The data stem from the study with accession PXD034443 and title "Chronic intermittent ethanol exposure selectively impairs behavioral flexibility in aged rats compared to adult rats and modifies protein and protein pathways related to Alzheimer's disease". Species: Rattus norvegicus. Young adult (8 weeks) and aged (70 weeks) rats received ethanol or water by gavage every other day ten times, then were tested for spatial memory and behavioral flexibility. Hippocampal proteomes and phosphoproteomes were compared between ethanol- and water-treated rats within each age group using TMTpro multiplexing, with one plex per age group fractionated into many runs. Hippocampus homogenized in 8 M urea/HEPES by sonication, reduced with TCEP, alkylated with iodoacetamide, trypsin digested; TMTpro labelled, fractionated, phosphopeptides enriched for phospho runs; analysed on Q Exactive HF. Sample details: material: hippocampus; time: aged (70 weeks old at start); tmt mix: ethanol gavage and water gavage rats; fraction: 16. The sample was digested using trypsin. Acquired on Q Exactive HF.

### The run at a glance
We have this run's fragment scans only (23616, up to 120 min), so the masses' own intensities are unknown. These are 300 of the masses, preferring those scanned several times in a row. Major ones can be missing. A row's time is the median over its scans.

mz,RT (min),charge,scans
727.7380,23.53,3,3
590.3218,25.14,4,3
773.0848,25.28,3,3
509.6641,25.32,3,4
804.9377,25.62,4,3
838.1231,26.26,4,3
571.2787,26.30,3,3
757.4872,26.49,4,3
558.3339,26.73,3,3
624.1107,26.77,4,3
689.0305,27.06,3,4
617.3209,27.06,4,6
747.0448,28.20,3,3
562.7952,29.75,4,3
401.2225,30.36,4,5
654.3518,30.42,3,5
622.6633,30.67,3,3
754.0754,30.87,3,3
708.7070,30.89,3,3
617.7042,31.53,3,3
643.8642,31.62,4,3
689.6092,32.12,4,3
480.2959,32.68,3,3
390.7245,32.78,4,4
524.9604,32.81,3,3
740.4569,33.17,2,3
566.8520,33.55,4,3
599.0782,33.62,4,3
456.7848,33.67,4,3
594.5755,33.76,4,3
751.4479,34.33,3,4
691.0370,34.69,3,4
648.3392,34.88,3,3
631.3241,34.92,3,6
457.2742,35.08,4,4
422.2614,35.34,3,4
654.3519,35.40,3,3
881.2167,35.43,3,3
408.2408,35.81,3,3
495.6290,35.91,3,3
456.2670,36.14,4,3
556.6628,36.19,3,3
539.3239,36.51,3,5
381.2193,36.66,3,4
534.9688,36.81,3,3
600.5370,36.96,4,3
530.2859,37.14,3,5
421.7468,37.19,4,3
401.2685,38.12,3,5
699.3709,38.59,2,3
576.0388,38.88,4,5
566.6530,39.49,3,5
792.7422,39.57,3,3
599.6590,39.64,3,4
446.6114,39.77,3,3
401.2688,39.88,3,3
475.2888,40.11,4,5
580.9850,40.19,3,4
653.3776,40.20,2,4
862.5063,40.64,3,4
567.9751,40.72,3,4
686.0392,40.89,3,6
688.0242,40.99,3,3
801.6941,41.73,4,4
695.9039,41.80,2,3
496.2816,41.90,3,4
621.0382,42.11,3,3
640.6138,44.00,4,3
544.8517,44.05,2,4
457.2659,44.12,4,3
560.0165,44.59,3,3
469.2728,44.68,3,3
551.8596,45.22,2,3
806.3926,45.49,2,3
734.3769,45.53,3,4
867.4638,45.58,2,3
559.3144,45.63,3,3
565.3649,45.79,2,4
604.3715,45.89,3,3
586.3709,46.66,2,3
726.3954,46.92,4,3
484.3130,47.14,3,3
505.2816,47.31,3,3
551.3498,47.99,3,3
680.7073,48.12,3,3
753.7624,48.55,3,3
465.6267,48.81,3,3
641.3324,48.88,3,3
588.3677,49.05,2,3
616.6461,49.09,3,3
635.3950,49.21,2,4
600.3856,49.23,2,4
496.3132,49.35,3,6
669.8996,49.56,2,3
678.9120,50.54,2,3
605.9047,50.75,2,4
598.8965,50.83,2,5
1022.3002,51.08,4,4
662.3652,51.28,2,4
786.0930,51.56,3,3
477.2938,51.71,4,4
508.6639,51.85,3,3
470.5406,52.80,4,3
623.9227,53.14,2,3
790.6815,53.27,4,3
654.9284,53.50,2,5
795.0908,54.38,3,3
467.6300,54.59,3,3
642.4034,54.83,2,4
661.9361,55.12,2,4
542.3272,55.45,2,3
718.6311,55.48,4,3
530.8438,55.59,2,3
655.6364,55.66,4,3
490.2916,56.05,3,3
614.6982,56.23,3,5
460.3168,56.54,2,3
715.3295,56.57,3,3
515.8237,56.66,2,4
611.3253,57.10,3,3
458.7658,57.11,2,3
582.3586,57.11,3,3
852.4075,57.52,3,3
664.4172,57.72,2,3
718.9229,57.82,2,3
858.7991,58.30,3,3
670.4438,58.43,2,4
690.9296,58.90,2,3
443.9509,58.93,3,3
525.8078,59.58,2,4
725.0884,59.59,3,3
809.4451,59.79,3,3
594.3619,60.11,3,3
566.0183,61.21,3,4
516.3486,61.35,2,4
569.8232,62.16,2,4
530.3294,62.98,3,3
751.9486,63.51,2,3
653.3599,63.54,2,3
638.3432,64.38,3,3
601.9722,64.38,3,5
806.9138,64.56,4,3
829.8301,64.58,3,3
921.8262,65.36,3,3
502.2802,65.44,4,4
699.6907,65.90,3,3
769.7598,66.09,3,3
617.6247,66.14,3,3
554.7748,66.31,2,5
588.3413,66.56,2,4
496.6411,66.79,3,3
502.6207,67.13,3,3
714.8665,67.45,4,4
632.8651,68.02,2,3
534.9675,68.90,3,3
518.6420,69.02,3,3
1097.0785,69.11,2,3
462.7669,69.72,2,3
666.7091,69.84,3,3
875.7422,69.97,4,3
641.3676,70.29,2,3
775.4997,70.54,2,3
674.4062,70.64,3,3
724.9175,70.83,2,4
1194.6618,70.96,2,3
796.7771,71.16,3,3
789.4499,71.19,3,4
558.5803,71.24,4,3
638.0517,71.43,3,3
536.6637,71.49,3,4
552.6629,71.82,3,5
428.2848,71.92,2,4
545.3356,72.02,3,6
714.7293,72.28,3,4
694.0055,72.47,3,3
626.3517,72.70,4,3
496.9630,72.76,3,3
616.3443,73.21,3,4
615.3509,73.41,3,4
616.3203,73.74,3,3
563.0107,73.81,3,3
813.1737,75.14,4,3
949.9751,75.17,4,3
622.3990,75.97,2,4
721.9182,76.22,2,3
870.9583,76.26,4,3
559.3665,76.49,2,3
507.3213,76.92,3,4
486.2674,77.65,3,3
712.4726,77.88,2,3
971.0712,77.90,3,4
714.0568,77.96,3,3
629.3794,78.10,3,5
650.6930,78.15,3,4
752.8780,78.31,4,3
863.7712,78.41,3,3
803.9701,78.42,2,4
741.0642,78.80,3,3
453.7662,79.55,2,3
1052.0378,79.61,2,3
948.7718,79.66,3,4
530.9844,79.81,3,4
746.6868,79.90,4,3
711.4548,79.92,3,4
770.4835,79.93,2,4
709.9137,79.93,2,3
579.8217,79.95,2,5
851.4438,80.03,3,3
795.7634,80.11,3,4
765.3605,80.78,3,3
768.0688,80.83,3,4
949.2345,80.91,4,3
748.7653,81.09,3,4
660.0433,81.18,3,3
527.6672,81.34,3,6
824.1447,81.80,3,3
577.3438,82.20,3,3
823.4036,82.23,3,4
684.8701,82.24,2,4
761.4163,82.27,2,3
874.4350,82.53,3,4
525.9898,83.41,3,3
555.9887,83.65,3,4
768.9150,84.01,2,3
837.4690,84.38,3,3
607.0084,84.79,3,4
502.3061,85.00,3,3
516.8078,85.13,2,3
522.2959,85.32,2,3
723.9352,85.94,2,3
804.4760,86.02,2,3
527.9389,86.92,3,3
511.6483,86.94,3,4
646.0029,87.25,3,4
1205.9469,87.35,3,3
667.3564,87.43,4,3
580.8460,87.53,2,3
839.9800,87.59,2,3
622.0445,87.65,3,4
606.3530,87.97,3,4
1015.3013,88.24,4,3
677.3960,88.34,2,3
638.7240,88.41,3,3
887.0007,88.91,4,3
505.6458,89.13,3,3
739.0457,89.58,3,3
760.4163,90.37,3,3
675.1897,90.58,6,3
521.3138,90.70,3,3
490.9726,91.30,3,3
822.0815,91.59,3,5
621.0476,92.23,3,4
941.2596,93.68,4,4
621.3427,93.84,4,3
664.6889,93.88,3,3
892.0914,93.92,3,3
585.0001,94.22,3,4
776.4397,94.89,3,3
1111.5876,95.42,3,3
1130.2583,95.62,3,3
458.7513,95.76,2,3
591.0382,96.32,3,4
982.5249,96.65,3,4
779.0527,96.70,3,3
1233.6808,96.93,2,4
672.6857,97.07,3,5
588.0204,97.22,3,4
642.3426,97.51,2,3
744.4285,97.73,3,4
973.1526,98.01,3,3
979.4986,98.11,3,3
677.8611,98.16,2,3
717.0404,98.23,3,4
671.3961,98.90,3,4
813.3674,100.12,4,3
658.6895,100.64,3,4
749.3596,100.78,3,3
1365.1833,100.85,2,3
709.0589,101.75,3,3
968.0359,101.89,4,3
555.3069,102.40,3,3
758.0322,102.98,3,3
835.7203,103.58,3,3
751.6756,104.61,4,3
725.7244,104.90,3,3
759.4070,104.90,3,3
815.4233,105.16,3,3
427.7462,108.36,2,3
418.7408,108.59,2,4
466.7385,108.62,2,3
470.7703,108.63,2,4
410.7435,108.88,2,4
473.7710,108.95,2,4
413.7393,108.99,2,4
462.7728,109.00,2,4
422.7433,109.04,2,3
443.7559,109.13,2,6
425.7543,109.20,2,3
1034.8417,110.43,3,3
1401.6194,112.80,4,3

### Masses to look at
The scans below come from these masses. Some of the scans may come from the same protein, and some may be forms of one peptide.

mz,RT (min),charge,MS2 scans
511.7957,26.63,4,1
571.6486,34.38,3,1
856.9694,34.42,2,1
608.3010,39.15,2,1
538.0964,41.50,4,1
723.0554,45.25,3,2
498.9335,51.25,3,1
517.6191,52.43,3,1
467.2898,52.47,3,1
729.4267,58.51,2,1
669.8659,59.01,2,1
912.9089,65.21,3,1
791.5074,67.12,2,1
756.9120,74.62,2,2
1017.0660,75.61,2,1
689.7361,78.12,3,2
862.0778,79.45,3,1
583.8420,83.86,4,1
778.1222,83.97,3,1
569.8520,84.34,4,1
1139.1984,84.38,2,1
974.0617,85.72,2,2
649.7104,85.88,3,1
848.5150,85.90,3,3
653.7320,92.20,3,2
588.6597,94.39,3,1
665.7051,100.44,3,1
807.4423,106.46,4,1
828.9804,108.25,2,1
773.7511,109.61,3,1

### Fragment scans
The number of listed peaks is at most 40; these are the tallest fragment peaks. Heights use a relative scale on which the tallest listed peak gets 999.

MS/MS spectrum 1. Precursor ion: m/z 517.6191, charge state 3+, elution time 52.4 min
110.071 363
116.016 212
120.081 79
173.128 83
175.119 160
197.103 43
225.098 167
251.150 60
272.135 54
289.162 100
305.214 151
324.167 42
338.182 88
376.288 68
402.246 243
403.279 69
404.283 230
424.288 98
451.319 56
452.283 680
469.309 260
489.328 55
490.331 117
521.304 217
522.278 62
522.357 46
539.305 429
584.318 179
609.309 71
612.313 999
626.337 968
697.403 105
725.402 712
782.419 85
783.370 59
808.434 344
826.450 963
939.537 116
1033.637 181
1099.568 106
Hits:
1. (+304.21)-FC(+57.02)ITVSHLNR: 99%
From: Peroxisomal biogenesis factor 11 beta (Pex11b, Q4KM24)
Ions assigned: 110.071 -> imm(H), 120.081 -> imm(F), 175.119 -> y1, 197.103 -> int. SH-CO, 225.098 -> int. SH, 251.150 -> int. HL, 272.135 -> y2-NH3, 289.162 -> y2, 305.214 -> whole tag, 324.167 -> int. VSH, 338.182 -> int. SHL, 402.246 -> y3, 424.288 -> a1, 452.283 -> b1, 522.278 -> y4-NH3, 539.305 -> y4, 584.318 -> a2, 609.309 -> y5-NH3, 612.313 -> b2, 626.337 -> y5, 697.403 -> a3, 725.402 -> b3, 808.434 -> b4-H2O, 826.450 -> b4, 939.537 -> y8, 1099.568 -> y9

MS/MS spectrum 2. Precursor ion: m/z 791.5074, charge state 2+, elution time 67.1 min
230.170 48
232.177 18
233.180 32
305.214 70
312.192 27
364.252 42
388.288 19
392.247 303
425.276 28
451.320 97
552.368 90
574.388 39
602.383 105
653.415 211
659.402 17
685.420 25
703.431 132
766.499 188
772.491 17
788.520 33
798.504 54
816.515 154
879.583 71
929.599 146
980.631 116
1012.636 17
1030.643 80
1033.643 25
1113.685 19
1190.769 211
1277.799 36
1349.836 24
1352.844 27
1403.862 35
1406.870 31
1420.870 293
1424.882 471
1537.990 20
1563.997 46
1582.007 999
Hits:
1. (+304.21)-SPITIITTK(+304.21): 99%
From: Host cell factor 1 (Hcfc1, D3ZN95)
Ions assigned: 305.214 -> whole tag, 312.192 -> int. PIT, 364.252 -> a1, 392.247 -> b1, 425.276 -> int. PITI, 451.320 -> y1, 552.368 -> y2, 574.388 -> a3, 602.383 -> b3, 653.415 -> y3, 685.420 -> b4-H2O, 703.431 -> b4, 766.499 -> y4, 788.520 -> a5, 798.504 -> b5-H2O, 816.515 -> b5, 879.583 -> y5, 929.599 -> b6, 980.631 -> y6, 1012.636 -> b7-H2O, 1030.643 -> b7, 1113.685 -> b8-H2O, 1190.769 -> y8, 1582.007 -> precursor

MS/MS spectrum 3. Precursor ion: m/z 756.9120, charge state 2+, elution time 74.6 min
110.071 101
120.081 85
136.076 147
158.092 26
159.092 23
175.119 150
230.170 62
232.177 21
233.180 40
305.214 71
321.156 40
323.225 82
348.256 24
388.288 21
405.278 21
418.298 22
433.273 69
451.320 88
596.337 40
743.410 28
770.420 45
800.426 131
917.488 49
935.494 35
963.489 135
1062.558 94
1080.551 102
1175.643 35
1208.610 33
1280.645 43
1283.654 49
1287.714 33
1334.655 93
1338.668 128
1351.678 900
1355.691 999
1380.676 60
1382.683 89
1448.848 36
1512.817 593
Hits:
1. (+304.21)-QYFGYVLYR: 99%
From: Beta-galactosidase (Glb1, A6I3N5)
Ions assigned: 120.081 -> imm(F), 136.076 -> imm(Y), 158.092 -> y1-NH3, 175.119 -> y1, 305.214 -> whole tag, 321.156 -> y2-NH3, 405.278 -> a1, 433.273 -> b1, 596.337 -> b2, 743.410 -> b3, 770.420 -> y6, 800.426 -> b4, 917.488 -> y7, 935.494 -> a5, 963.489 -> b5, 1062.558 -> b6, 1080.551 -> y8, 1175.643 -> b7, 1512.817 -> precursor

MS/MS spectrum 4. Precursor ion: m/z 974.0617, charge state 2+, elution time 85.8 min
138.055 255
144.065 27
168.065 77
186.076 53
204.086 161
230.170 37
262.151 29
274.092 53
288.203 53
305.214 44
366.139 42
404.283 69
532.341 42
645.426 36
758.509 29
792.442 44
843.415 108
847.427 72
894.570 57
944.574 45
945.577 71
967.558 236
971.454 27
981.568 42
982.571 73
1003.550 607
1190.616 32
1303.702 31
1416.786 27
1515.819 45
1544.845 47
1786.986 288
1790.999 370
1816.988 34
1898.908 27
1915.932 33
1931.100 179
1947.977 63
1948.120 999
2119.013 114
Hits:
1. (+304.21)-VQLLADPTGAFGK(+304.21) with a sodium ion in place of a proton (+21.982 Da); the site is not settled: 40%
2. other: 60%
From: Peroxiredoxin-5, mitochondrial (Prdx5, Q9R063), if the peptide is right
Ions assigned: 305.214 -> whole tag, 404.283 -> b1, 532.341 -> b2, 645.426 -> b3, 758.509 -> b4, 981.568 -> y7

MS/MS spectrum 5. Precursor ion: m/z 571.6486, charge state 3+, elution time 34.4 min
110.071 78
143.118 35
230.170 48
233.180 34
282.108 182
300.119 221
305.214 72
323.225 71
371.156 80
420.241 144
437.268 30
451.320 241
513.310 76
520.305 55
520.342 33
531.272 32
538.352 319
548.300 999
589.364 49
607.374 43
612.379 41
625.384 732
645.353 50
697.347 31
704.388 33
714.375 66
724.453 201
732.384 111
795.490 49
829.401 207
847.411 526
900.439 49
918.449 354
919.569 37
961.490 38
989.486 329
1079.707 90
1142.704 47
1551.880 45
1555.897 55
Hits:
1. (+304.21)-DQPSDAAVSSK(+304.21): 99%
From: Mitogen-activated protein kinase 9 (Mapk9, P49186)
Ions assigned: 282.108 -> int. PSD-H2O, 300.119 -> int. PSD, 305.214 -> whole tag, 371.156 -> int. PSDA, 420.241 -> b1, 451.320 -> y1, 520.305 -> a2, 520.342 -> y2-H2O, 531.272 -> b2-NH3, 538.352 -> y2, 548.300 -> b2, 607.374 -> y3-H2O, 625.384 -> y3, 645.353 -> b3, 704.388 -> a4, 714.375 -> b4-H2O, 724.453 -> y4, 732.384 -> b4, 795.490 -> y5, 829.401 -> b5-H2O, 847.411 -> b5, 900.439 -> b6-H2O, 918.449 -> b6, 961.490 -> a7, 989.486 -> b7

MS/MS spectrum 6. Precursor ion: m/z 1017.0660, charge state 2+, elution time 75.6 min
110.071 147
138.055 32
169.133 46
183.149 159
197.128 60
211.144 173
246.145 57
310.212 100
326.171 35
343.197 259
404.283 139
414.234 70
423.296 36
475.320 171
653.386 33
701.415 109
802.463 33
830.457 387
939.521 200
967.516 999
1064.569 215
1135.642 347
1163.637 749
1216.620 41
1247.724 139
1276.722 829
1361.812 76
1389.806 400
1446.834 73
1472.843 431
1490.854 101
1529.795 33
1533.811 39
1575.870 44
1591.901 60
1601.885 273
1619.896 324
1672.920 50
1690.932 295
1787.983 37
Hits:
1. (+304.21)-VAPEEHPVLLTEAPLN: 99%
From: Actin, cytoplasmic 1 (Actb, P60711) (or a close relative)
Ions assigned: 110.071 -> imm(H), 169.133 -> int. PV-CO, 183.149 -> int. PL-CO, 197.128 -> int. PV, 211.144 -> int. PL, 246.145 -> y2, 310.212 -> int. PVL, 326.171 -> y3-NH3, 343.197 -> y3, 404.283 -> b1, 414.234 -> y4, 423.296 -> int. PVLL, 475.320 -> b2, 653.386 -> int. PVLLTE, 701.415 -> b4, 802.463 -> a5, 830.457 -> b5, 939.521 -> a6, 967.516 -> b6, 1064.569 -> b7, 1135.642 -> a8, 1163.637 -> b8, 1276.722 -> b9, 1361.812 -> a10, 1389.806 -> b10, 1472.843 -> b11-H2O, 1490.854 -> b11, 1591.901 -> a12, 1601.885 -> b12-H2O, 1619.896 -> b12, 1672.920 -> b13-H2O, 1690.932 -> b13, 1787.983 -> b14

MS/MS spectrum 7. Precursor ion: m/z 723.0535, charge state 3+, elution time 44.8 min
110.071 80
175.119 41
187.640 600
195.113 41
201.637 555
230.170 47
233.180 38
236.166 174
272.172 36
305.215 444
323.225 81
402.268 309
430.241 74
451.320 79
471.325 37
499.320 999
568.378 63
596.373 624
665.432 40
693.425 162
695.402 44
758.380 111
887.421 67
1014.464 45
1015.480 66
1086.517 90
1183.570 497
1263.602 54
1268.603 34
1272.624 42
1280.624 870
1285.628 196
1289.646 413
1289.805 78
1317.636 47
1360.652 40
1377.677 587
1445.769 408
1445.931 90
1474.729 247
Hits:
1. (+304.21)-PPPPPPPPAQEAQESAPR: 99%
From: Drebrin (Dbn1, Q07266)
Ions assigned: 175.119 -> y1, 195.113 -> int. PP, 272.172 -> y2, 305.215 -> whole tag, 402.268 -> b1, 430.241 -> y4, 471.325 -> a2, 499.320 -> b2, 568.378 -> a3, 596.373 -> b3, 665.432 -> a4, 693.425 -> b4, 758.380 -> y7, 887.421 -> y8, 1015.480 -> y9, 1086.517 -> y10, 1183.570 -> y11, 1263.602 -> y12-NH3, 1280.624 -> y12, 1360.652 -> y13-NH3, 1377.677 -> y13, 1474.729 -> y14

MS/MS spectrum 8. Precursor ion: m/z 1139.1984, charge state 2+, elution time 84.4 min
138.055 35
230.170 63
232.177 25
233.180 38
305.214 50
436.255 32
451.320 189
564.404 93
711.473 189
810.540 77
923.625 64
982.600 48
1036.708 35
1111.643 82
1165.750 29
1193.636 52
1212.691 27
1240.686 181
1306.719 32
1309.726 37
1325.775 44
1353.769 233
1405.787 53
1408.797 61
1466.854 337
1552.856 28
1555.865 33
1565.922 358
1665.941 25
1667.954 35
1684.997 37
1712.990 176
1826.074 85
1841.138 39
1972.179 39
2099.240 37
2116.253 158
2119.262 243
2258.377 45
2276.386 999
Hits:
1. (+304.21)-MNK(+304.21)EEILVFIK(+304.21) isolated at M+1: 99%
From: Geranylgeranyl transferase type-2 subunit beta (Rabggtb, Q08603)
Ions assigned: 305.214 -> whole tag, 436.255 -> b1, 451.320 -> y1, 564.404 -> y2, 711.473 -> y3, 810.540 -> y4, 923.625 -> y5, 982.600 -> b3, 1036.708 -> y6, 1111.643 -> b4, 1165.750 -> y7, 1212.691 -> a5, 1240.686 -> b5, 1325.775 -> a6, 1353.769 -> b6, 1466.854 -> b7, 1565.922 -> b8, 1684.997 -> a9, 1712.990 -> b9, 1826.074 -> b10, 1841.138 -> y10, 2276.386 -> precursor

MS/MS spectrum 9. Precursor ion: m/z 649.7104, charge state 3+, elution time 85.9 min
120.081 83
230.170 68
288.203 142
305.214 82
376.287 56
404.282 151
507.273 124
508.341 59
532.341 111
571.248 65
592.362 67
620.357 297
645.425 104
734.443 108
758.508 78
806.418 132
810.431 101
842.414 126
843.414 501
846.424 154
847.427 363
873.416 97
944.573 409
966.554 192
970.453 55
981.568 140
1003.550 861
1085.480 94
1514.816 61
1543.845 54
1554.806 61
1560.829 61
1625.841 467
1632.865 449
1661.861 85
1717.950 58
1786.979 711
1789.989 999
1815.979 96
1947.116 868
Hits:
1. (+304.21)-VQLLADPTGAFGK(+304.21), carrying a sodium ion in place of a proton (+21.982 Da) at an undetermined site: 40%
2. other: 60%
From: Peroxiredoxin-5, mitochondrial (Prdx5, Q9R063), if the peptide is right
Ions assigned: 120.081 -> imm(F), 305.214 -> whole tag, 376.287 -> a1, 404.282 -> b1, 508.341 -> y2, 532.341 -> b2, 645.425 -> b3, 758.508 -> b4, 966.554 -> b6, 981.568 -> y7, 1543.845 -> y12, 1947.116 -> precursor

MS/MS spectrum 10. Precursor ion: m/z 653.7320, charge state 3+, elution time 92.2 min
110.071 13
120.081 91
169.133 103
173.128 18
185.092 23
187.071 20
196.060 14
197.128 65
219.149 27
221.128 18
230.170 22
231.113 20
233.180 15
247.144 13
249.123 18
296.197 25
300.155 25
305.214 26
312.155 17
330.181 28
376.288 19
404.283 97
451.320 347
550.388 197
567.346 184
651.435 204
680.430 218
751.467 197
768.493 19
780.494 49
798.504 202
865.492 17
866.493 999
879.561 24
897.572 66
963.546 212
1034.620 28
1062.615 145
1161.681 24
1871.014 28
Hits:
1. (+304.21)-VYLADPVVFTVK(+304.21): 99%
From: Adhesion G protein-coupled receptor L3 (Adgrl3, Q9Z173)
Ions assigned: 120.081 -> imm(F), 169.133 -> int. PV-CO, 187.071 -> int. AD, 197.128 -> int. PV, 219.149 -> int. VF-CO, 221.128 -> int. FT-CO, 231.113 -> int. FT-H2O, 247.144 -> int. VF, 249.123 -> int. FT, 296.197 -> int. PVV, 300.155 -> int. LAD, 305.214 -> whole tag, 312.155 -> int. DPV, 376.288 -> a1, 404.283 -> b1, 451.320 -> y1, 550.388 -> y2, 567.346 -> b2, 651.435 -> y3, 680.430 -> b3, 751.467 -> b4, 780.494 -> y4-H2O, 798.504 -> y4, 866.493 -> b5, 879.561 -> y5-H2O, 897.572 -> y5, 963.546 -> b6, 1034.620 -> a7, 1062.615 -> b7, 1161.681 -> b8

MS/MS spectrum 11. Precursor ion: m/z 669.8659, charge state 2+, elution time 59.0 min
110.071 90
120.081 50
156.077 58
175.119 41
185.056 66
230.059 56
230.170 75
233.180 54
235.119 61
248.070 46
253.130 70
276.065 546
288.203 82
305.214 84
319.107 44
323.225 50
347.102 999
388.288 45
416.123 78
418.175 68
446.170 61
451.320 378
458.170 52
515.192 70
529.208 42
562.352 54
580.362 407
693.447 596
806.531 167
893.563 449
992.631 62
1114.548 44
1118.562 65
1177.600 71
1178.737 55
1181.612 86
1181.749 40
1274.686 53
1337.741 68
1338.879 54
Hits:
1. C(+57.02)DAVSILEK(+304.21): 99%
From: Cytoplasmic dynein 1 light intermediate chain 2 (Dync1li2, Q62698)
Ions assigned: 248.070 -> a2, 276.065 -> b2, 305.214 -> whole tag, 319.107 -> a3, 347.102 -> b3, 418.175 -> a4, 446.170 -> b4, 451.320 -> y1, 515.192 -> b5-H2O, 562.352 -> y2-H2O, 580.362 -> y2, 693.447 -> y3, 806.531 -> y4, 893.563 -> y5, 992.631 -> y6

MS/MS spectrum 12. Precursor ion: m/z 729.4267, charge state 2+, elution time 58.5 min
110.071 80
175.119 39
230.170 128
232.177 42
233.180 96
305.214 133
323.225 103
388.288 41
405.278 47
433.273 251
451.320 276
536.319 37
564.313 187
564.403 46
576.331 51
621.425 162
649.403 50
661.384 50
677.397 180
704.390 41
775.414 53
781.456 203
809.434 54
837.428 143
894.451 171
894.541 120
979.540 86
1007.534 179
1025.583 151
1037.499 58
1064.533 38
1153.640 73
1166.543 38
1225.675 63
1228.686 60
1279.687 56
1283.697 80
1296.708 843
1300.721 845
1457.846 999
Hits:
1. (+304.21)-QMLC(+57.02)GIK(+304.21): 99%
From: Mitogen-activated protein kinase 9 (Mapk9, P49186) (or a close relative)
Ions assigned: 305.214 -> whole tag, 405.278 -> a1, 433.273 -> b1, 451.320 -> y1, 536.319 -> a2, 564.313 -> b2, 564.403 -> y2, 621.425 -> y3, 649.403 -> a3, 677.397 -> b3, 781.456 -> y4, 809.434 -> a4, 837.428 -> b4, 894.451 -> b5, 894.541 -> y5, 979.540 -> a6, 1007.534 -> b6, 1025.583 -> y6, 1457.846 -> precursor

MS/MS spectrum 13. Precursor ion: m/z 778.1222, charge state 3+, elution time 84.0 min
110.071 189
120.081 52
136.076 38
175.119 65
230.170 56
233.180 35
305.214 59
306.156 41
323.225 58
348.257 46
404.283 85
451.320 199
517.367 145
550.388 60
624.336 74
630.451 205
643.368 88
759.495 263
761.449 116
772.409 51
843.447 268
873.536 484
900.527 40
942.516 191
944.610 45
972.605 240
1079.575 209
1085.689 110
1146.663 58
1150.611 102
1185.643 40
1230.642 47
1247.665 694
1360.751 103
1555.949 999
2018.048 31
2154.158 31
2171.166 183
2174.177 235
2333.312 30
Hits:
1. (+304.21)-VLLENVLPAHVAEHFLAR: 99%
From: Adenylate cyclase type 2 (Adcy2, P26769)
Ions assigned: 110.071 -> imm(H), 120.081 -> imm(F), 175.119 -> y1, 305.214 -> whole tag, 306.156 -> int. PAH, 404.283 -> b1, 517.367 -> b2, 624.336 -> y11^2, 630.451 -> b3, 643.368 -> y5, 759.495 -> b4, 772.409 -> y6, 843.447 -> y7, 873.536 -> b5, 942.516 -> y8, 944.610 -> a6, 972.605 -> b6, 1079.575 -> y9, 1085.689 -> b7, 1150.611 -> y10, 1230.642 -> y11-NH3, 1247.665 -> y11, 1360.751 -> y12

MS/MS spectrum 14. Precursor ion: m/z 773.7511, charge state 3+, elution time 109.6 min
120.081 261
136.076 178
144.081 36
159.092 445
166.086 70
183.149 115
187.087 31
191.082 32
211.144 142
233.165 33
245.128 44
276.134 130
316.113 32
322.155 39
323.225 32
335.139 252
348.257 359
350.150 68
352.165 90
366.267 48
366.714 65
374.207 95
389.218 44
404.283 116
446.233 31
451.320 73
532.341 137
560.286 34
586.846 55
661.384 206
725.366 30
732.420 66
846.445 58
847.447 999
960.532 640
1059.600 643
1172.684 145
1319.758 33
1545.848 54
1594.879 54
Hits:
1. (+304.21)-VQEADLVIFQFPLYWF: 99%
From: Ribosyldihydronicotinamide dehydrogenase [quinone] (Nqo2, Q6AY80)
Ions assigned: 120.081 -> imm(F), 136.076 -> imm(Y), 159.092 -> imm(W), 166.086 -> y1, 183.149 -> int. PL-CO, 211.144 -> int. PL, 245.128 -> int. FP, 276.134 -> int. FQ, 316.113 -> int. EAD, 322.155 -> int. YW-CO, 350.150 -> int. YW, 352.165 -> y2, 374.207 -> int. PLY, 389.218 -> int. IFQ, 404.283 -> b1, 532.341 -> b2, 560.286 -> int. PLYW, 661.384 -> b3, 725.366 -> y5, 732.420 -> b4, 847.447 -> b5, 960.532 -> b6, 1059.600 -> b7, 1172.684 -> b8, 1319.758 -> b9, 1594.879 -> b11

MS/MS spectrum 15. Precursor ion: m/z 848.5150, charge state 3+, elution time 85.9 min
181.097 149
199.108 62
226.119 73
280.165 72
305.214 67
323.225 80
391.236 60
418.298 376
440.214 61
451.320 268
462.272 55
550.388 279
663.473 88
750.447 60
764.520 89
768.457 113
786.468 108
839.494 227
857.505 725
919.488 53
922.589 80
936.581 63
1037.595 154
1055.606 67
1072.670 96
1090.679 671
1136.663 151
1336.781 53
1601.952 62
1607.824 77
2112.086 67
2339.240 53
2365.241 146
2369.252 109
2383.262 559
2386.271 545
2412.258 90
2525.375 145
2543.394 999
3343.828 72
Hits:
1. (+304.21)-IPPSSAPTVLSVPAGTTIVK(+304.21): 99%
From: Host cell factor 1 (Hcfc1, D3ZN95)
Ions assigned: 181.097 -> int. PT-H2O, 199.108 -> int. PT, 226.119 -> int. PAG, 305.214 -> whole tag, 418.298 -> b1, 440.214 -> int. PPSSA, 451.320 -> y1, 550.388 -> y2, 663.473 -> y3, 764.520 -> y4, 768.457 -> b5-H2O, 786.468 -> b5, 839.494 -> b6-H2O, 857.505 -> b6, 922.589 -> y6, 1037.595 -> b8-H2O, 1055.606 -> b8, 1072.670 -> y8-H2O, 1090.679 -> y8, 1136.663 -> b9-H2O, 1336.781 -> b11-H2O

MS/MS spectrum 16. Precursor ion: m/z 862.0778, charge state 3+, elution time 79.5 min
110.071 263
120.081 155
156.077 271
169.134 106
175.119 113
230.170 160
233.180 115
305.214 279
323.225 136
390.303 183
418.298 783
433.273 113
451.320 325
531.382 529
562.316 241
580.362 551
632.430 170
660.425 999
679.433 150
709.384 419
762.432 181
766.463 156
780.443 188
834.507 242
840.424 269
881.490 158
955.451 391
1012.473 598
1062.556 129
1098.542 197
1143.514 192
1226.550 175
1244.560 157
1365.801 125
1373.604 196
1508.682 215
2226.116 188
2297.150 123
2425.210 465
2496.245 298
Hits:
1. (+304.21)-QEFMDGMTELGC(+57.02)DSVEK(+304.21): 99%
From: DCN1-like protein (Dcun1d1, A0A8I5ZYZ4)
Ions assigned: 120.081 -> imm(F), 305.214 -> whole tag, 433.273 -> b1, 451.320 -> y1, 562.316 -> b2, 580.362 -> y2, 679.433 -> y3, 709.384 -> b3, 766.463 -> y4, 840.424 -> b4, 881.490 -> y5, 955.451 -> b5, 1012.473 -> b6, 1098.542 -> y7, 1143.514 -> b7, 1226.550 -> b8-H2O, 1244.560 -> b8, 1373.604 -> b9

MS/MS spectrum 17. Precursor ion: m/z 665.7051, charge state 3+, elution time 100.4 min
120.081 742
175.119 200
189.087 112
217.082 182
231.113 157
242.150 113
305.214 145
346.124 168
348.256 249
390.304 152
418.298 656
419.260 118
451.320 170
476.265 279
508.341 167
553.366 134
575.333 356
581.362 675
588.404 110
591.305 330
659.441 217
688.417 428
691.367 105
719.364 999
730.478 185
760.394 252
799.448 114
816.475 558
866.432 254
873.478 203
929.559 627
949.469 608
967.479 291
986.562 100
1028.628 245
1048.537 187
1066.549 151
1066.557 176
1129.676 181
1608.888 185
Hits:
1. (+304.21)-NDGQFTVIQLVGMLR: 99%
From: receptor protein-tyrosine kinase (Ephb2, F1MAJ0) (or a close relative)
Ions assigned: 120.081 -> imm(F), 175.119 -> y1, 242.150 -> int. IQ, 305.214 -> whole tag, 419.260 -> b1, 476.265 -> y4, 575.333 -> y5, 591.305 -> b3, 688.417 -> y6, 691.367 -> a4, 719.364 -> b4, 799.448 -> y7-NH3, 816.475 -> y7, 866.432 -> b5, 929.559 -> y8, 949.469 -> b6-H2O, 967.479 -> b6, 1028.628 -> y9, 1048.537 -> b7-H2O, 1066.549 -> b7, 1129.676 -> y10

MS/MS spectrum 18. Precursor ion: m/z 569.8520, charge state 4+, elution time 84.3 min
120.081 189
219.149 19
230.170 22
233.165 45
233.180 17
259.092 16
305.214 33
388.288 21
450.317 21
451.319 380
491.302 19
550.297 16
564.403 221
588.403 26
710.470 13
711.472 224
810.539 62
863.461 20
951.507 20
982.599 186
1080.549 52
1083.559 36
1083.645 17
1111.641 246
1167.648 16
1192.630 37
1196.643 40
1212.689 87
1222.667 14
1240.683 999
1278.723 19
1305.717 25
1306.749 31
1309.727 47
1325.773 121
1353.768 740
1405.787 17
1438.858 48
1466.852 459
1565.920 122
Hits:
1. (+304.21)-MNK(+304.21)EEILVFIK(+304.21): 99%
From: Geranylgeranyl transferase type-2 subunit beta (Rabggtb, Q08603)
Ions assigned: 120.081 -> imm(F), 259.092 -> int. EE, 305.214 -> whole tag, 451.319 -> y1, 550.297 -> b2, 564.403 -> y2, 711.472 -> y3, 810.539 -> y4, 982.599 -> b3, 1083.645 -> a4, 1111.641 -> b4, 1212.689 -> a5, 1222.667 -> b5-H2O, 1240.683 -> b5, 1325.773 -> a6, 1353.768 -> b6, 1438.858 -> a7, 1466.852 -> b7, 1565.920 -> b8

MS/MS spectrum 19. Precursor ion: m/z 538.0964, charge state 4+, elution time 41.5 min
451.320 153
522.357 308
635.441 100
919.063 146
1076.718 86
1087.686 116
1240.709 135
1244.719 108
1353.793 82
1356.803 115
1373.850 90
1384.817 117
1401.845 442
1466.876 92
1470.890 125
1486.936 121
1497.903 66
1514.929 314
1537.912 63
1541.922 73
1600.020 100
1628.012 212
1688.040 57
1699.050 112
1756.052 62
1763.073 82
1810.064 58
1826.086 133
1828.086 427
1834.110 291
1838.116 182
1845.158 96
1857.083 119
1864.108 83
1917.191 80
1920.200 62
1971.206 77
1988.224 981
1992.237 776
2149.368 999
Hits:
1. (+304.21)-RPNK(+304.21)PAELIAK(+304.21): 90%
From: Cullin-4B (Cul4b, A6JMK5)
Ions assigned: 451.320 -> y1, 522.357 -> y2, 635.441 -> y3, 1087.686 -> b4-NH3, 1373.850 -> a7, 1384.817 -> b7-NH3, 1401.845 -> b7, 1486.936 -> a8, 1497.903 -> b8-NH3, 1514.929 -> b8, 1600.020 -> a9, 1628.012 -> b9, 1699.050 -> b10, 2149.368 -> precursor

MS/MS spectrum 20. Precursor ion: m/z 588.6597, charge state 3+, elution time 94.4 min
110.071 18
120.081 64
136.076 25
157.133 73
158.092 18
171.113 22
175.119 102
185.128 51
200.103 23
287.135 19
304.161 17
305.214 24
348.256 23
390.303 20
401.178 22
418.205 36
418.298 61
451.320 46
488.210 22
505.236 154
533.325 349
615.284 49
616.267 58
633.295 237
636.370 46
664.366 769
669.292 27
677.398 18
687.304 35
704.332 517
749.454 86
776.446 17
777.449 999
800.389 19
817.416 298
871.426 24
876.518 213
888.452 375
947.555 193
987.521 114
Hits:
1. (+304.21)-LDMLVALAQSNER: 99%
From: Rhomboid-related protein 1 (Rhbdl1, G3V8M7)
Ions assigned: 157.133 -> int. AL-CO, 158.092 -> y1-NH3, 171.113 -> int. VA, 175.119 -> y1, 185.128 -> int. AL, 200.103 -> int. AQ, 287.135 -> y2-NH3, 304.161 -> y2, 305.214 -> whole tag, 390.303 -> a1, 401.178 -> y3-NH3, 418.205 -> y3, 418.298 -> b1, 488.210 -> y4-NH3, 505.236 -> y4, 533.325 -> b2, 615.284 -> y5-H2O, 616.267 -> y5-NH3, 633.295 -> y5, 636.370 -> a3, 664.366 -> b3, 687.304 -> y6-NH3, 704.332 -> y6, 749.454 -> a4, 777.449 -> b4, 800.389 -> y7-NH3, 817.416 -> y7, 871.426 -> y8-NH3, 876.518 -> b5, 888.452 -> y8, 947.555 -> b6, 987.521 -> y9

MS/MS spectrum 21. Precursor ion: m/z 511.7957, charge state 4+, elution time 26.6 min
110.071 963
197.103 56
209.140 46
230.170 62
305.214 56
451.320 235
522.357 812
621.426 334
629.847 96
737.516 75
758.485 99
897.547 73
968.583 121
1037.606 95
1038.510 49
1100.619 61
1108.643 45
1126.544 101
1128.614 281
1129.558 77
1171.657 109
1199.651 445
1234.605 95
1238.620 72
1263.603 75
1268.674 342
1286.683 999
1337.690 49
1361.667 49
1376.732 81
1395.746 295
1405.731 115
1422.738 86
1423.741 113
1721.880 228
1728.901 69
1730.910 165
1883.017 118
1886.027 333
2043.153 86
Hits:
1. (+304.21)-K(+304.21)C(+57.02)AC(+57.02)ASHVAK(+304.21): 99%
From: Drebrin (Dbn1, Q07266)
Ions assigned: 110.071 -> imm(H), 305.214 -> whole tag, 451.320 -> y1, 522.357 -> y2, 621.426 -> y3, 737.516 -> b1, 758.485 -> y4, 897.547 -> b2, 968.583 -> b3, 1100.619 -> a4, 1128.614 -> b4, 1171.657 -> a5, 1199.651 -> b5, 1268.674 -> b6-H2O, 1286.683 -> b6, 1395.746 -> a7, 1405.731 -> b7-H2O, 1423.741 -> b7

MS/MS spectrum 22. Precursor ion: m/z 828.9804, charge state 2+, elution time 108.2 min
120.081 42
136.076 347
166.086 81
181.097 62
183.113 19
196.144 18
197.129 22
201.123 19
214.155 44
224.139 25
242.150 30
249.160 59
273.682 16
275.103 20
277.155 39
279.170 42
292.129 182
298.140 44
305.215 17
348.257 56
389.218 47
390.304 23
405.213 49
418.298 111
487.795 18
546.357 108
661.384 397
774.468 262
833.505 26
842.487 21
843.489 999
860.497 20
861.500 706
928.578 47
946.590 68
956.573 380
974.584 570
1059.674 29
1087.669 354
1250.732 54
Hits:
1. (+304.21)-IQDLSLLYQLF: 99%
From: Cullin-4B (Cul4b, A6JMK5)
Ions assigned: 120.081 -> imm(F), 136.076 -> imm(Y), 166.086 -> y1, 183.113 -> int. LS-H2O, 201.123 -> int. LS, 214.155 -> int. QL-CO, 242.150 -> int. QL, 249.160 -> int. LY-CO, 277.155 -> int. LY, 279.170 -> y2, 292.129 -> int. YQ, 305.215 -> whole tag, 389.218 -> y3-H2O, 390.304 -> a1, 405.213 -> int. LYQ, 418.298 -> b1, 546.357 -> b2, 661.384 -> b3, 774.468 -> b4, 833.505 -> a5, 843.489 -> b5-H2O, 861.500 -> b5, 946.590 -> a6, 956.573 -> b6-H2O, 974.584 -> b6, 1059.674 -> a7, 1087.669 -> b7, 1250.732 -> b8

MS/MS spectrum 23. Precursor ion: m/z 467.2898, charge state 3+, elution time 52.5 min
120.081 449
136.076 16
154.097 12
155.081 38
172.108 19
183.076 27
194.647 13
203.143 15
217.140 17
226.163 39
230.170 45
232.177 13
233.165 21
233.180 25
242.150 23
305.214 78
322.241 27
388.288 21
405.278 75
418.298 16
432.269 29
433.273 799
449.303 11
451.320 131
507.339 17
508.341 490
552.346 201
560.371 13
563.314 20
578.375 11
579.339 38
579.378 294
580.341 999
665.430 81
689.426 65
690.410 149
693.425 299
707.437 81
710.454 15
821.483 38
Hits:
1. (+304.21)-QFLQAGK(+304.21): 99%
From: Biliverdin reductase A (Blvra, P46844)
Ions assigned: 120.081 -> imm(F), 226.163 -> y1^2, 242.150 -> int. LQ, 305.214 -> whole tag, 405.278 -> a1, 433.273 -> b1, 451.320 -> y1, 508.341 -> y2, 552.346 -> a2, 563.314 -> b2-NH3, 579.378 -> y3, 580.341 -> b2, 665.430 -> a3, 689.426 -> y4-H2O, 690.410 -> y4-NH3, 693.425 -> b3, 707.437 -> y4, 821.483 -> b4

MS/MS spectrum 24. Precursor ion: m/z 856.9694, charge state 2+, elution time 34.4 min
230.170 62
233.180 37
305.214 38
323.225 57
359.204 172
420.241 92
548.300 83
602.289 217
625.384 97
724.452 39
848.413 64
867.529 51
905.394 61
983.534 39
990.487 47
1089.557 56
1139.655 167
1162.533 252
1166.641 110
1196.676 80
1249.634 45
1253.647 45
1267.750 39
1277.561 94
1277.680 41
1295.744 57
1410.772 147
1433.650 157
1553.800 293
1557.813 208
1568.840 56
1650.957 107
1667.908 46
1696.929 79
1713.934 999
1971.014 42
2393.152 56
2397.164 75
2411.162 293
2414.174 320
The same neutral mass as scan 5, at another charge and at about the same time. The peaks in common include that scan's b1, b2, y3 and y4.
Hits:
1. (+304.21)-DQPSDAAVSSK(+304.21): 90%
From: Mitogen-activated protein kinase 9 (Mapk9, P49186)
Ions assigned: 305.214 -> whole tag, 420.241 -> b1, 548.300 -> b2, 625.384 -> y3, 724.452 -> y4

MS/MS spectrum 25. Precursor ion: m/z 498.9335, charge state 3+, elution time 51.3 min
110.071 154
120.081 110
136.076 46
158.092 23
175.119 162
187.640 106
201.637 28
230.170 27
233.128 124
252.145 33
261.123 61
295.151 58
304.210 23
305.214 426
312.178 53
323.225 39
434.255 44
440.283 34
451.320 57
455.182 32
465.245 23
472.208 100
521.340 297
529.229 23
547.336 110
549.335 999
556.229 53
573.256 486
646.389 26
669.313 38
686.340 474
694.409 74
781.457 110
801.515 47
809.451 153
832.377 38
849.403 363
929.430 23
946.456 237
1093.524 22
Hits:
1. (+304.21)-PFPYITC(+57.02)HR: 99%
From: Drebrin (Dbn1, Q07266)
Ions assigned: 110.071 -> imm(H), 120.081 -> imm(F), 136.076 -> imm(Y), 158.092 -> y1-NH3, 175.119 -> y1, 233.128 -> int. PY-CO, 261.123 -> int. PY, 295.151 -> y2-NH3, 305.214 -> whole tag, 312.178 -> y2, 455.182 -> y3-NH3, 472.208 -> y3, 521.340 -> a2, 549.335 -> b2, 556.229 -> y4-NH3, 573.256 -> y4, 646.389 -> b3, 669.313 -> y5-NH3, 686.340 -> y5, 781.457 -> a4, 809.451 -> b4, 832.377 -> y6-NH3, 849.403 -> y6, 929.430 -> y7-NH3, 946.456 -> y7, 1093.524 -> y8

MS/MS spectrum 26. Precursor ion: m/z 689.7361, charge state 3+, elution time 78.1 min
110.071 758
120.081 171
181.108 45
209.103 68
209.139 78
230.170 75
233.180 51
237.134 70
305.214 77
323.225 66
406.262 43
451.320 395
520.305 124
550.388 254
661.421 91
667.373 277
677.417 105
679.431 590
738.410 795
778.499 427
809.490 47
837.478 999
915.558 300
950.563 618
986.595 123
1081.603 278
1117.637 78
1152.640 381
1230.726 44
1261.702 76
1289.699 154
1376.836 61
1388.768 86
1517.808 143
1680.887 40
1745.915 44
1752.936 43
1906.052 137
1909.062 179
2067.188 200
Hits:
1. (+304.21)-TNFAVLMAHVEVK(+304.21): 99%
From: Adhesion G protein-coupled receptor L3 (Adgrl3, Q9Z173)
Ions assigned: 110.071 -> imm(H), 120.081 -> imm(F), 181.108 -> int. AH-CO, 209.103 -> int. AH, 209.139 -> int. HV-CO, 237.134 -> int. HV, 305.214 -> whole tag, 406.262 -> b1, 451.320 -> y1, 520.305 -> b2, 550.388 -> y2, 661.421 -> y3-H2O, 667.373 -> b3, 679.431 -> y3, 738.410 -> b4, 778.499 -> y4, 837.478 -> b5, 915.558 -> y5, 950.563 -> b6, 986.595 -> y6, 1081.603 -> b7, 1117.637 -> y7, 1152.640 -> b8, 1230.726 -> y8, 1261.702 -> a9, 1289.699 -> b9, 1388.768 -> b10, 1517.808 -> b11, 2067.188 -> precursor

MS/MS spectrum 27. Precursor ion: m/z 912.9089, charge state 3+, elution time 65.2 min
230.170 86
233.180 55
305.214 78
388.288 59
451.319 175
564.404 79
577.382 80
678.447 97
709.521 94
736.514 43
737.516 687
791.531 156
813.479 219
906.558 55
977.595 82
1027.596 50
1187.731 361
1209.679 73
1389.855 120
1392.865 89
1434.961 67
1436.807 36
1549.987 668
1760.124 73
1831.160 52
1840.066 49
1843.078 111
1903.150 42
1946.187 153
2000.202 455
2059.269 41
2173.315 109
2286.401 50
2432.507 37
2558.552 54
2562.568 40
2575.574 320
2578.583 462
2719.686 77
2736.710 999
Hits:
1. (+304.21)-K(+304.21)PPAK(+304.21)DPLADLNIK(+304.21): 99%
From: Clathrin coat assembly protein AP180 (Snap91, Q05140)
Ions assigned: 305.214 -> whole tag, 451.319 -> y1, 564.404 -> y2, 678.447 -> y3, 709.521 -> a1, 737.516 -> b1, 791.531 -> y4, 813.479 -> int. PPAK(+304.21)D, 906.558 -> y5, 977.595 -> y6, 1187.731 -> y8, 1434.961 -> b5, 1549.987 -> b6, 1760.124 -> b8, 1831.160 -> b9, 1903.150 -> y12, 1946.187 -> b10, 2000.202 -> y13, 2059.269 -> b11, 2173.315 -> b12, 2286.401 -> b13, 2736.710 -> precursor

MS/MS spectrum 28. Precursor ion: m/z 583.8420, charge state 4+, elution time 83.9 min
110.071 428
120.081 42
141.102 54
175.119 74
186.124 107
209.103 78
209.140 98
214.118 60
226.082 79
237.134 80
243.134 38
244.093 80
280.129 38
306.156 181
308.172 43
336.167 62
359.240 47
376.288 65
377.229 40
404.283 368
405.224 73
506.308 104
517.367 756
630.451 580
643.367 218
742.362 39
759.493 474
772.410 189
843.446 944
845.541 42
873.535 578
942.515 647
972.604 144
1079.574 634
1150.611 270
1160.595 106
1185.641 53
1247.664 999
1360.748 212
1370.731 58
Same neutral mass as scan 13, in a different charge state and at about the same time. The peaks in common include scan 13's y5, y6, y7, y8, y9, y10, y11 and y12.
Hits:
1. (+304.21)-VLLENVLPAHVAEHFLAR: 99%
From: Adenylate cyclase type 2 (Adcy2, P26769)
Ions assigned: 110.071 -> imm(H), 120.081 -> imm(F), 175.119 -> y1, 186.124 -> int. NV-CO, 209.103 -> int. AH, 209.140 -> int. HV-CO, 214.118 -> int. NV, 226.082 -> int. EN-H2O, 237.134 -> int. HV, 243.134 -> int. LE, 244.093 -> int. EN, 306.156 -> int. PAH, 308.172 -> int. AHV, 359.240 -> y3, 376.288 -> a1, 404.283 -> b1, 405.224 -> int. PAHV, 506.308 -> y4, 517.367 -> b2, 630.451 -> b3, 643.367 -> y5, 759.493 -> b4, 772.410 -> y6, 843.446 -> y7, 845.541 -> a5, 873.535 -> b5, 942.515 -> y8, 972.604 -> b6, 1079.574 -> y9, 1150.611 -> y10, 1247.664 -> y11, 1360.748 -> y12

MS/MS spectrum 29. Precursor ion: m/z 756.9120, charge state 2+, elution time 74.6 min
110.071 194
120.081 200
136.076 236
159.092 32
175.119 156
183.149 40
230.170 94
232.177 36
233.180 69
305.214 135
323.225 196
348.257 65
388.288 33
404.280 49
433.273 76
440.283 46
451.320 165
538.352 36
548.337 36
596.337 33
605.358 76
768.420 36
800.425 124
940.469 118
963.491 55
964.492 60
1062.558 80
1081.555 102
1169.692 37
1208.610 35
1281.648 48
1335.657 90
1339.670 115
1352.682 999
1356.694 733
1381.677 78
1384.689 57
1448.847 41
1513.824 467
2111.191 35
Same precursor as scan 3 and at about the same time. Recurring here: scan 3's b1, b2, b4, b5, b6 and y1.
Hits:
1. (+304.21)-QYFGYVLYR: 99%
From: Beta-galactosidase (Glb1, A6I3N5)
Ions assigned: 120.081 -> imm(F), 136.076 -> imm(Y), 175.119 -> y1, 305.214 -> whole tag, 433.273 -> b1, 596.337 -> b2, 800.425 -> b4, 963.491 -> b5, 964.492 -> b5+i, 1062.558 -> b6

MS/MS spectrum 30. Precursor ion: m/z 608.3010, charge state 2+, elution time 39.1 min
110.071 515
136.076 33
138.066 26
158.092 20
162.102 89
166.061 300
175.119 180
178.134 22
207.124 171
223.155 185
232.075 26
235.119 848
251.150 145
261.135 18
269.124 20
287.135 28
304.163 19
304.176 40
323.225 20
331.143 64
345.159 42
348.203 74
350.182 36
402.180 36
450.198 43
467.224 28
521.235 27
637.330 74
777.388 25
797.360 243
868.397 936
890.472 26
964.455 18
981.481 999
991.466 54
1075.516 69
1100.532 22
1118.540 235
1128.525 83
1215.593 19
Hits: unassigned

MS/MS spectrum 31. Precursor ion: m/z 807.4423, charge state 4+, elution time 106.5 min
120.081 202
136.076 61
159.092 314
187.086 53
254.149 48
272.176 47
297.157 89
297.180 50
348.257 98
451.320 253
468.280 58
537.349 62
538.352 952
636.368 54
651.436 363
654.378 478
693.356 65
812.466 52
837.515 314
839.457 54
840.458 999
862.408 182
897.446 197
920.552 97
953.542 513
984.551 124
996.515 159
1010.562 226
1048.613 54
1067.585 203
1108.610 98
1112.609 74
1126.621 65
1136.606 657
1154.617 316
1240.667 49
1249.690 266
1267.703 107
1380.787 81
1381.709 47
Hits:
1. (+304.21)-YSVWIGGSILASLSTFQQM(+15.99)WISK(+304.21): 99%
From: Actin, cytoplasmic 1 (Actb, P60711) (or a close relative)
Ions assigned: 120.081 -> imm(F), 136.076 -> imm(Y), 159.092 -> imm(W), 451.320 -> y1, 468.280 -> b1, 538.352 -> y2, 636.368 -> b3-H2O, 651.436 -> y3, 654.378 -> b3, 812.466 -> a4, 837.515 -> y4, 840.458 -> b4, 920.552 -> y5-CH4SO, 953.542 -> b5, 984.551 -> y5, 1010.562 -> b6, 1048.613 -> y6-CH4SO, 1067.585 -> b7, 1112.609 -> y6, 1126.621 -> a8, 1136.606 -> b8-H2O, 1154.617 -> b8, 1240.667 -> y7, 1249.690 -> b9-H2O, 1267.703 -> b9, 1380.787 -> b10

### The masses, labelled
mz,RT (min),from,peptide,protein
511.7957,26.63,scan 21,(+304.21)-K(+304.21)C(+57.02)AC(+57.02)ASHVAK(+304.21),Dbn1
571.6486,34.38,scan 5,(+304.21)-DQPSDAAVSSK(+304.21),Mapk9
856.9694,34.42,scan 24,(+304.21)-DQPSDAAVSSK(+304.21),Mapk9
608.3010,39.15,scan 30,unassigned,-
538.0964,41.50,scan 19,(+304.21)-RPNK(+304.21)PAELIAK(+304.21),Cul4b
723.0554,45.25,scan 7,(+304.21)-PPPPPPPPAQEAQESAPR,Dbn1
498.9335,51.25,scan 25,(+304.21)-PFPYITC(+57.02)HR,Dbn1
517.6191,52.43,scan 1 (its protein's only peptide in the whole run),(+304.21)-FC(+57.02)ITVSHLNR,Pex11b (rests on one peptide)
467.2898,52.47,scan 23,(+304.21)-QFLQAGK(+304.21),Blvra
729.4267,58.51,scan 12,(+304.21)-QMLC(+57.02)GIK(+304.21),Mapk9 (or a close relative)
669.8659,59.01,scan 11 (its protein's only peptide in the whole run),C(+57.02)DAVSILEK(+304.21),Dync1li2 (rests on one peptide)
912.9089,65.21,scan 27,(+304.21)-K(+304.21)PPAK(+304.21)DPLADLNIK(+304.21),Snap91
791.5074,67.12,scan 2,(+304.21)-SPITIITTK(+304.21),Hcfc1
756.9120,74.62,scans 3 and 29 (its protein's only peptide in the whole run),(+304.21)-QYFGYVLYR,Glb1 (rests on one peptide)
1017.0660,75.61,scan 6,(+304.21)-VAPEEHPVLLTEAPLN,Actb (or a close relative)
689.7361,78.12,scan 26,(+304.21)-TNFAVLMAHVEVK(+304.21),Adgrl3
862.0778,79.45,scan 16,(+304.21)-QEFMDGMTELGC(+57.02)DSVEK(+304.21),Dcun1d1
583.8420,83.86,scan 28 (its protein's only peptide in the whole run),(+304.21)-VLLENVLPAHVAEHFLAR,Adcy2 (rests on one peptide)
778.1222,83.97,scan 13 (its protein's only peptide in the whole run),(+304.21)-VLLENVLPAHVAEHFLAR,Adcy2 (rests on one peptide)
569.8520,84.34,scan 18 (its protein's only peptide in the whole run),(+304.21)-MNK(+304.21)EEILVFIK(+304.21),Rabggtb (rests on one peptide)
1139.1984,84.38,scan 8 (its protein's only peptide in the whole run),(+304.21)-MNK(+304.21)EEILVFIK(+304.21) isolated at M+1,Rabggtb (rests on one peptide)
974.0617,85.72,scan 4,(+304.21)-VQLLADPTGAFGK(+304.21) with a sodium ion in place of a proton (+21.982 Da); the site is not settled (only a guess),"Prdx5, if the peptide is right"
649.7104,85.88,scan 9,(+304.21)-VQLLADPTGAFGK(+304.21) + a sodium ion in place of a proton (+21.982 Da) (site open) (only a guess),"Prdx5, if the peptide is right"
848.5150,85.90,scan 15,(+304.21)-IPPSSAPTVLSVPAGTTIVK(+304.21),Hcfc1
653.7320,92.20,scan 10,(+304.21)-VYLADPVVFTVK(+304.21),Adgrl3
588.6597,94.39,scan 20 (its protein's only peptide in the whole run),(+304.21)-LDMLVALAQSNER,Rhbdl1 (rests on one peptide)
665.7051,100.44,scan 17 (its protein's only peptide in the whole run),(+304.21)-NDGQFTVIQLVGMLR,Ephb2 (or a close relative) (rests on one peptide)
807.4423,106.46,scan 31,(+304.21)-YSVWIGGSILASLSTFQQM(+15.99)WISK(+304.21),Actb (or a close relative)
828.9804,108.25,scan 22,(+304.21)-IQDLSLLYQLF,Cul4b
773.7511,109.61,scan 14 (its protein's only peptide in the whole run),(+304.21)-VQEADLVIFQFPLYWF,Nqo2 (rests on one peptide)

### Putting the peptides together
- Scans 2 and 15: 2 peptides of Host cell factor 1 (Hcfc1, D3ZN95). These scans cover residues 559-578 and 794-802 of its 2034 residues.
- Scans 5, 12 and 24: 2 peptides of Mitogen-activated protein kinase 9 (Mapk9, P49186). These scans cover residues 134-140 and 373-383 of its 423 residues. 1 of the peptides could also come from a close relative.
- Scans 6 and 31: 2 peptides of Actin, cytoplasmic 1 (Actb, P60711). These scans cover residues 96-111 and 337-359 of its 375 residues. Each could also come from a close relative.
- Scans 7, 21 and 25: 3 peptides of Drebrin (Dbn1, Q07266). These scans cover residues 95-104, 347-355 and 412-429 of its 707 residues.
- Scans 10 and 26: 2 peptides of Adhesion G protein-coupled receptor L3 (Adgrl3, Q9Z173). These scans cover residues 861-872 and 922-934 of its 1550 residues.
- Scans 19 and 22: 2 peptides of Cullin-4B (Cul4b, A6JMK5). These scans cover residues 528-538 and 613-623 of its 971 residues.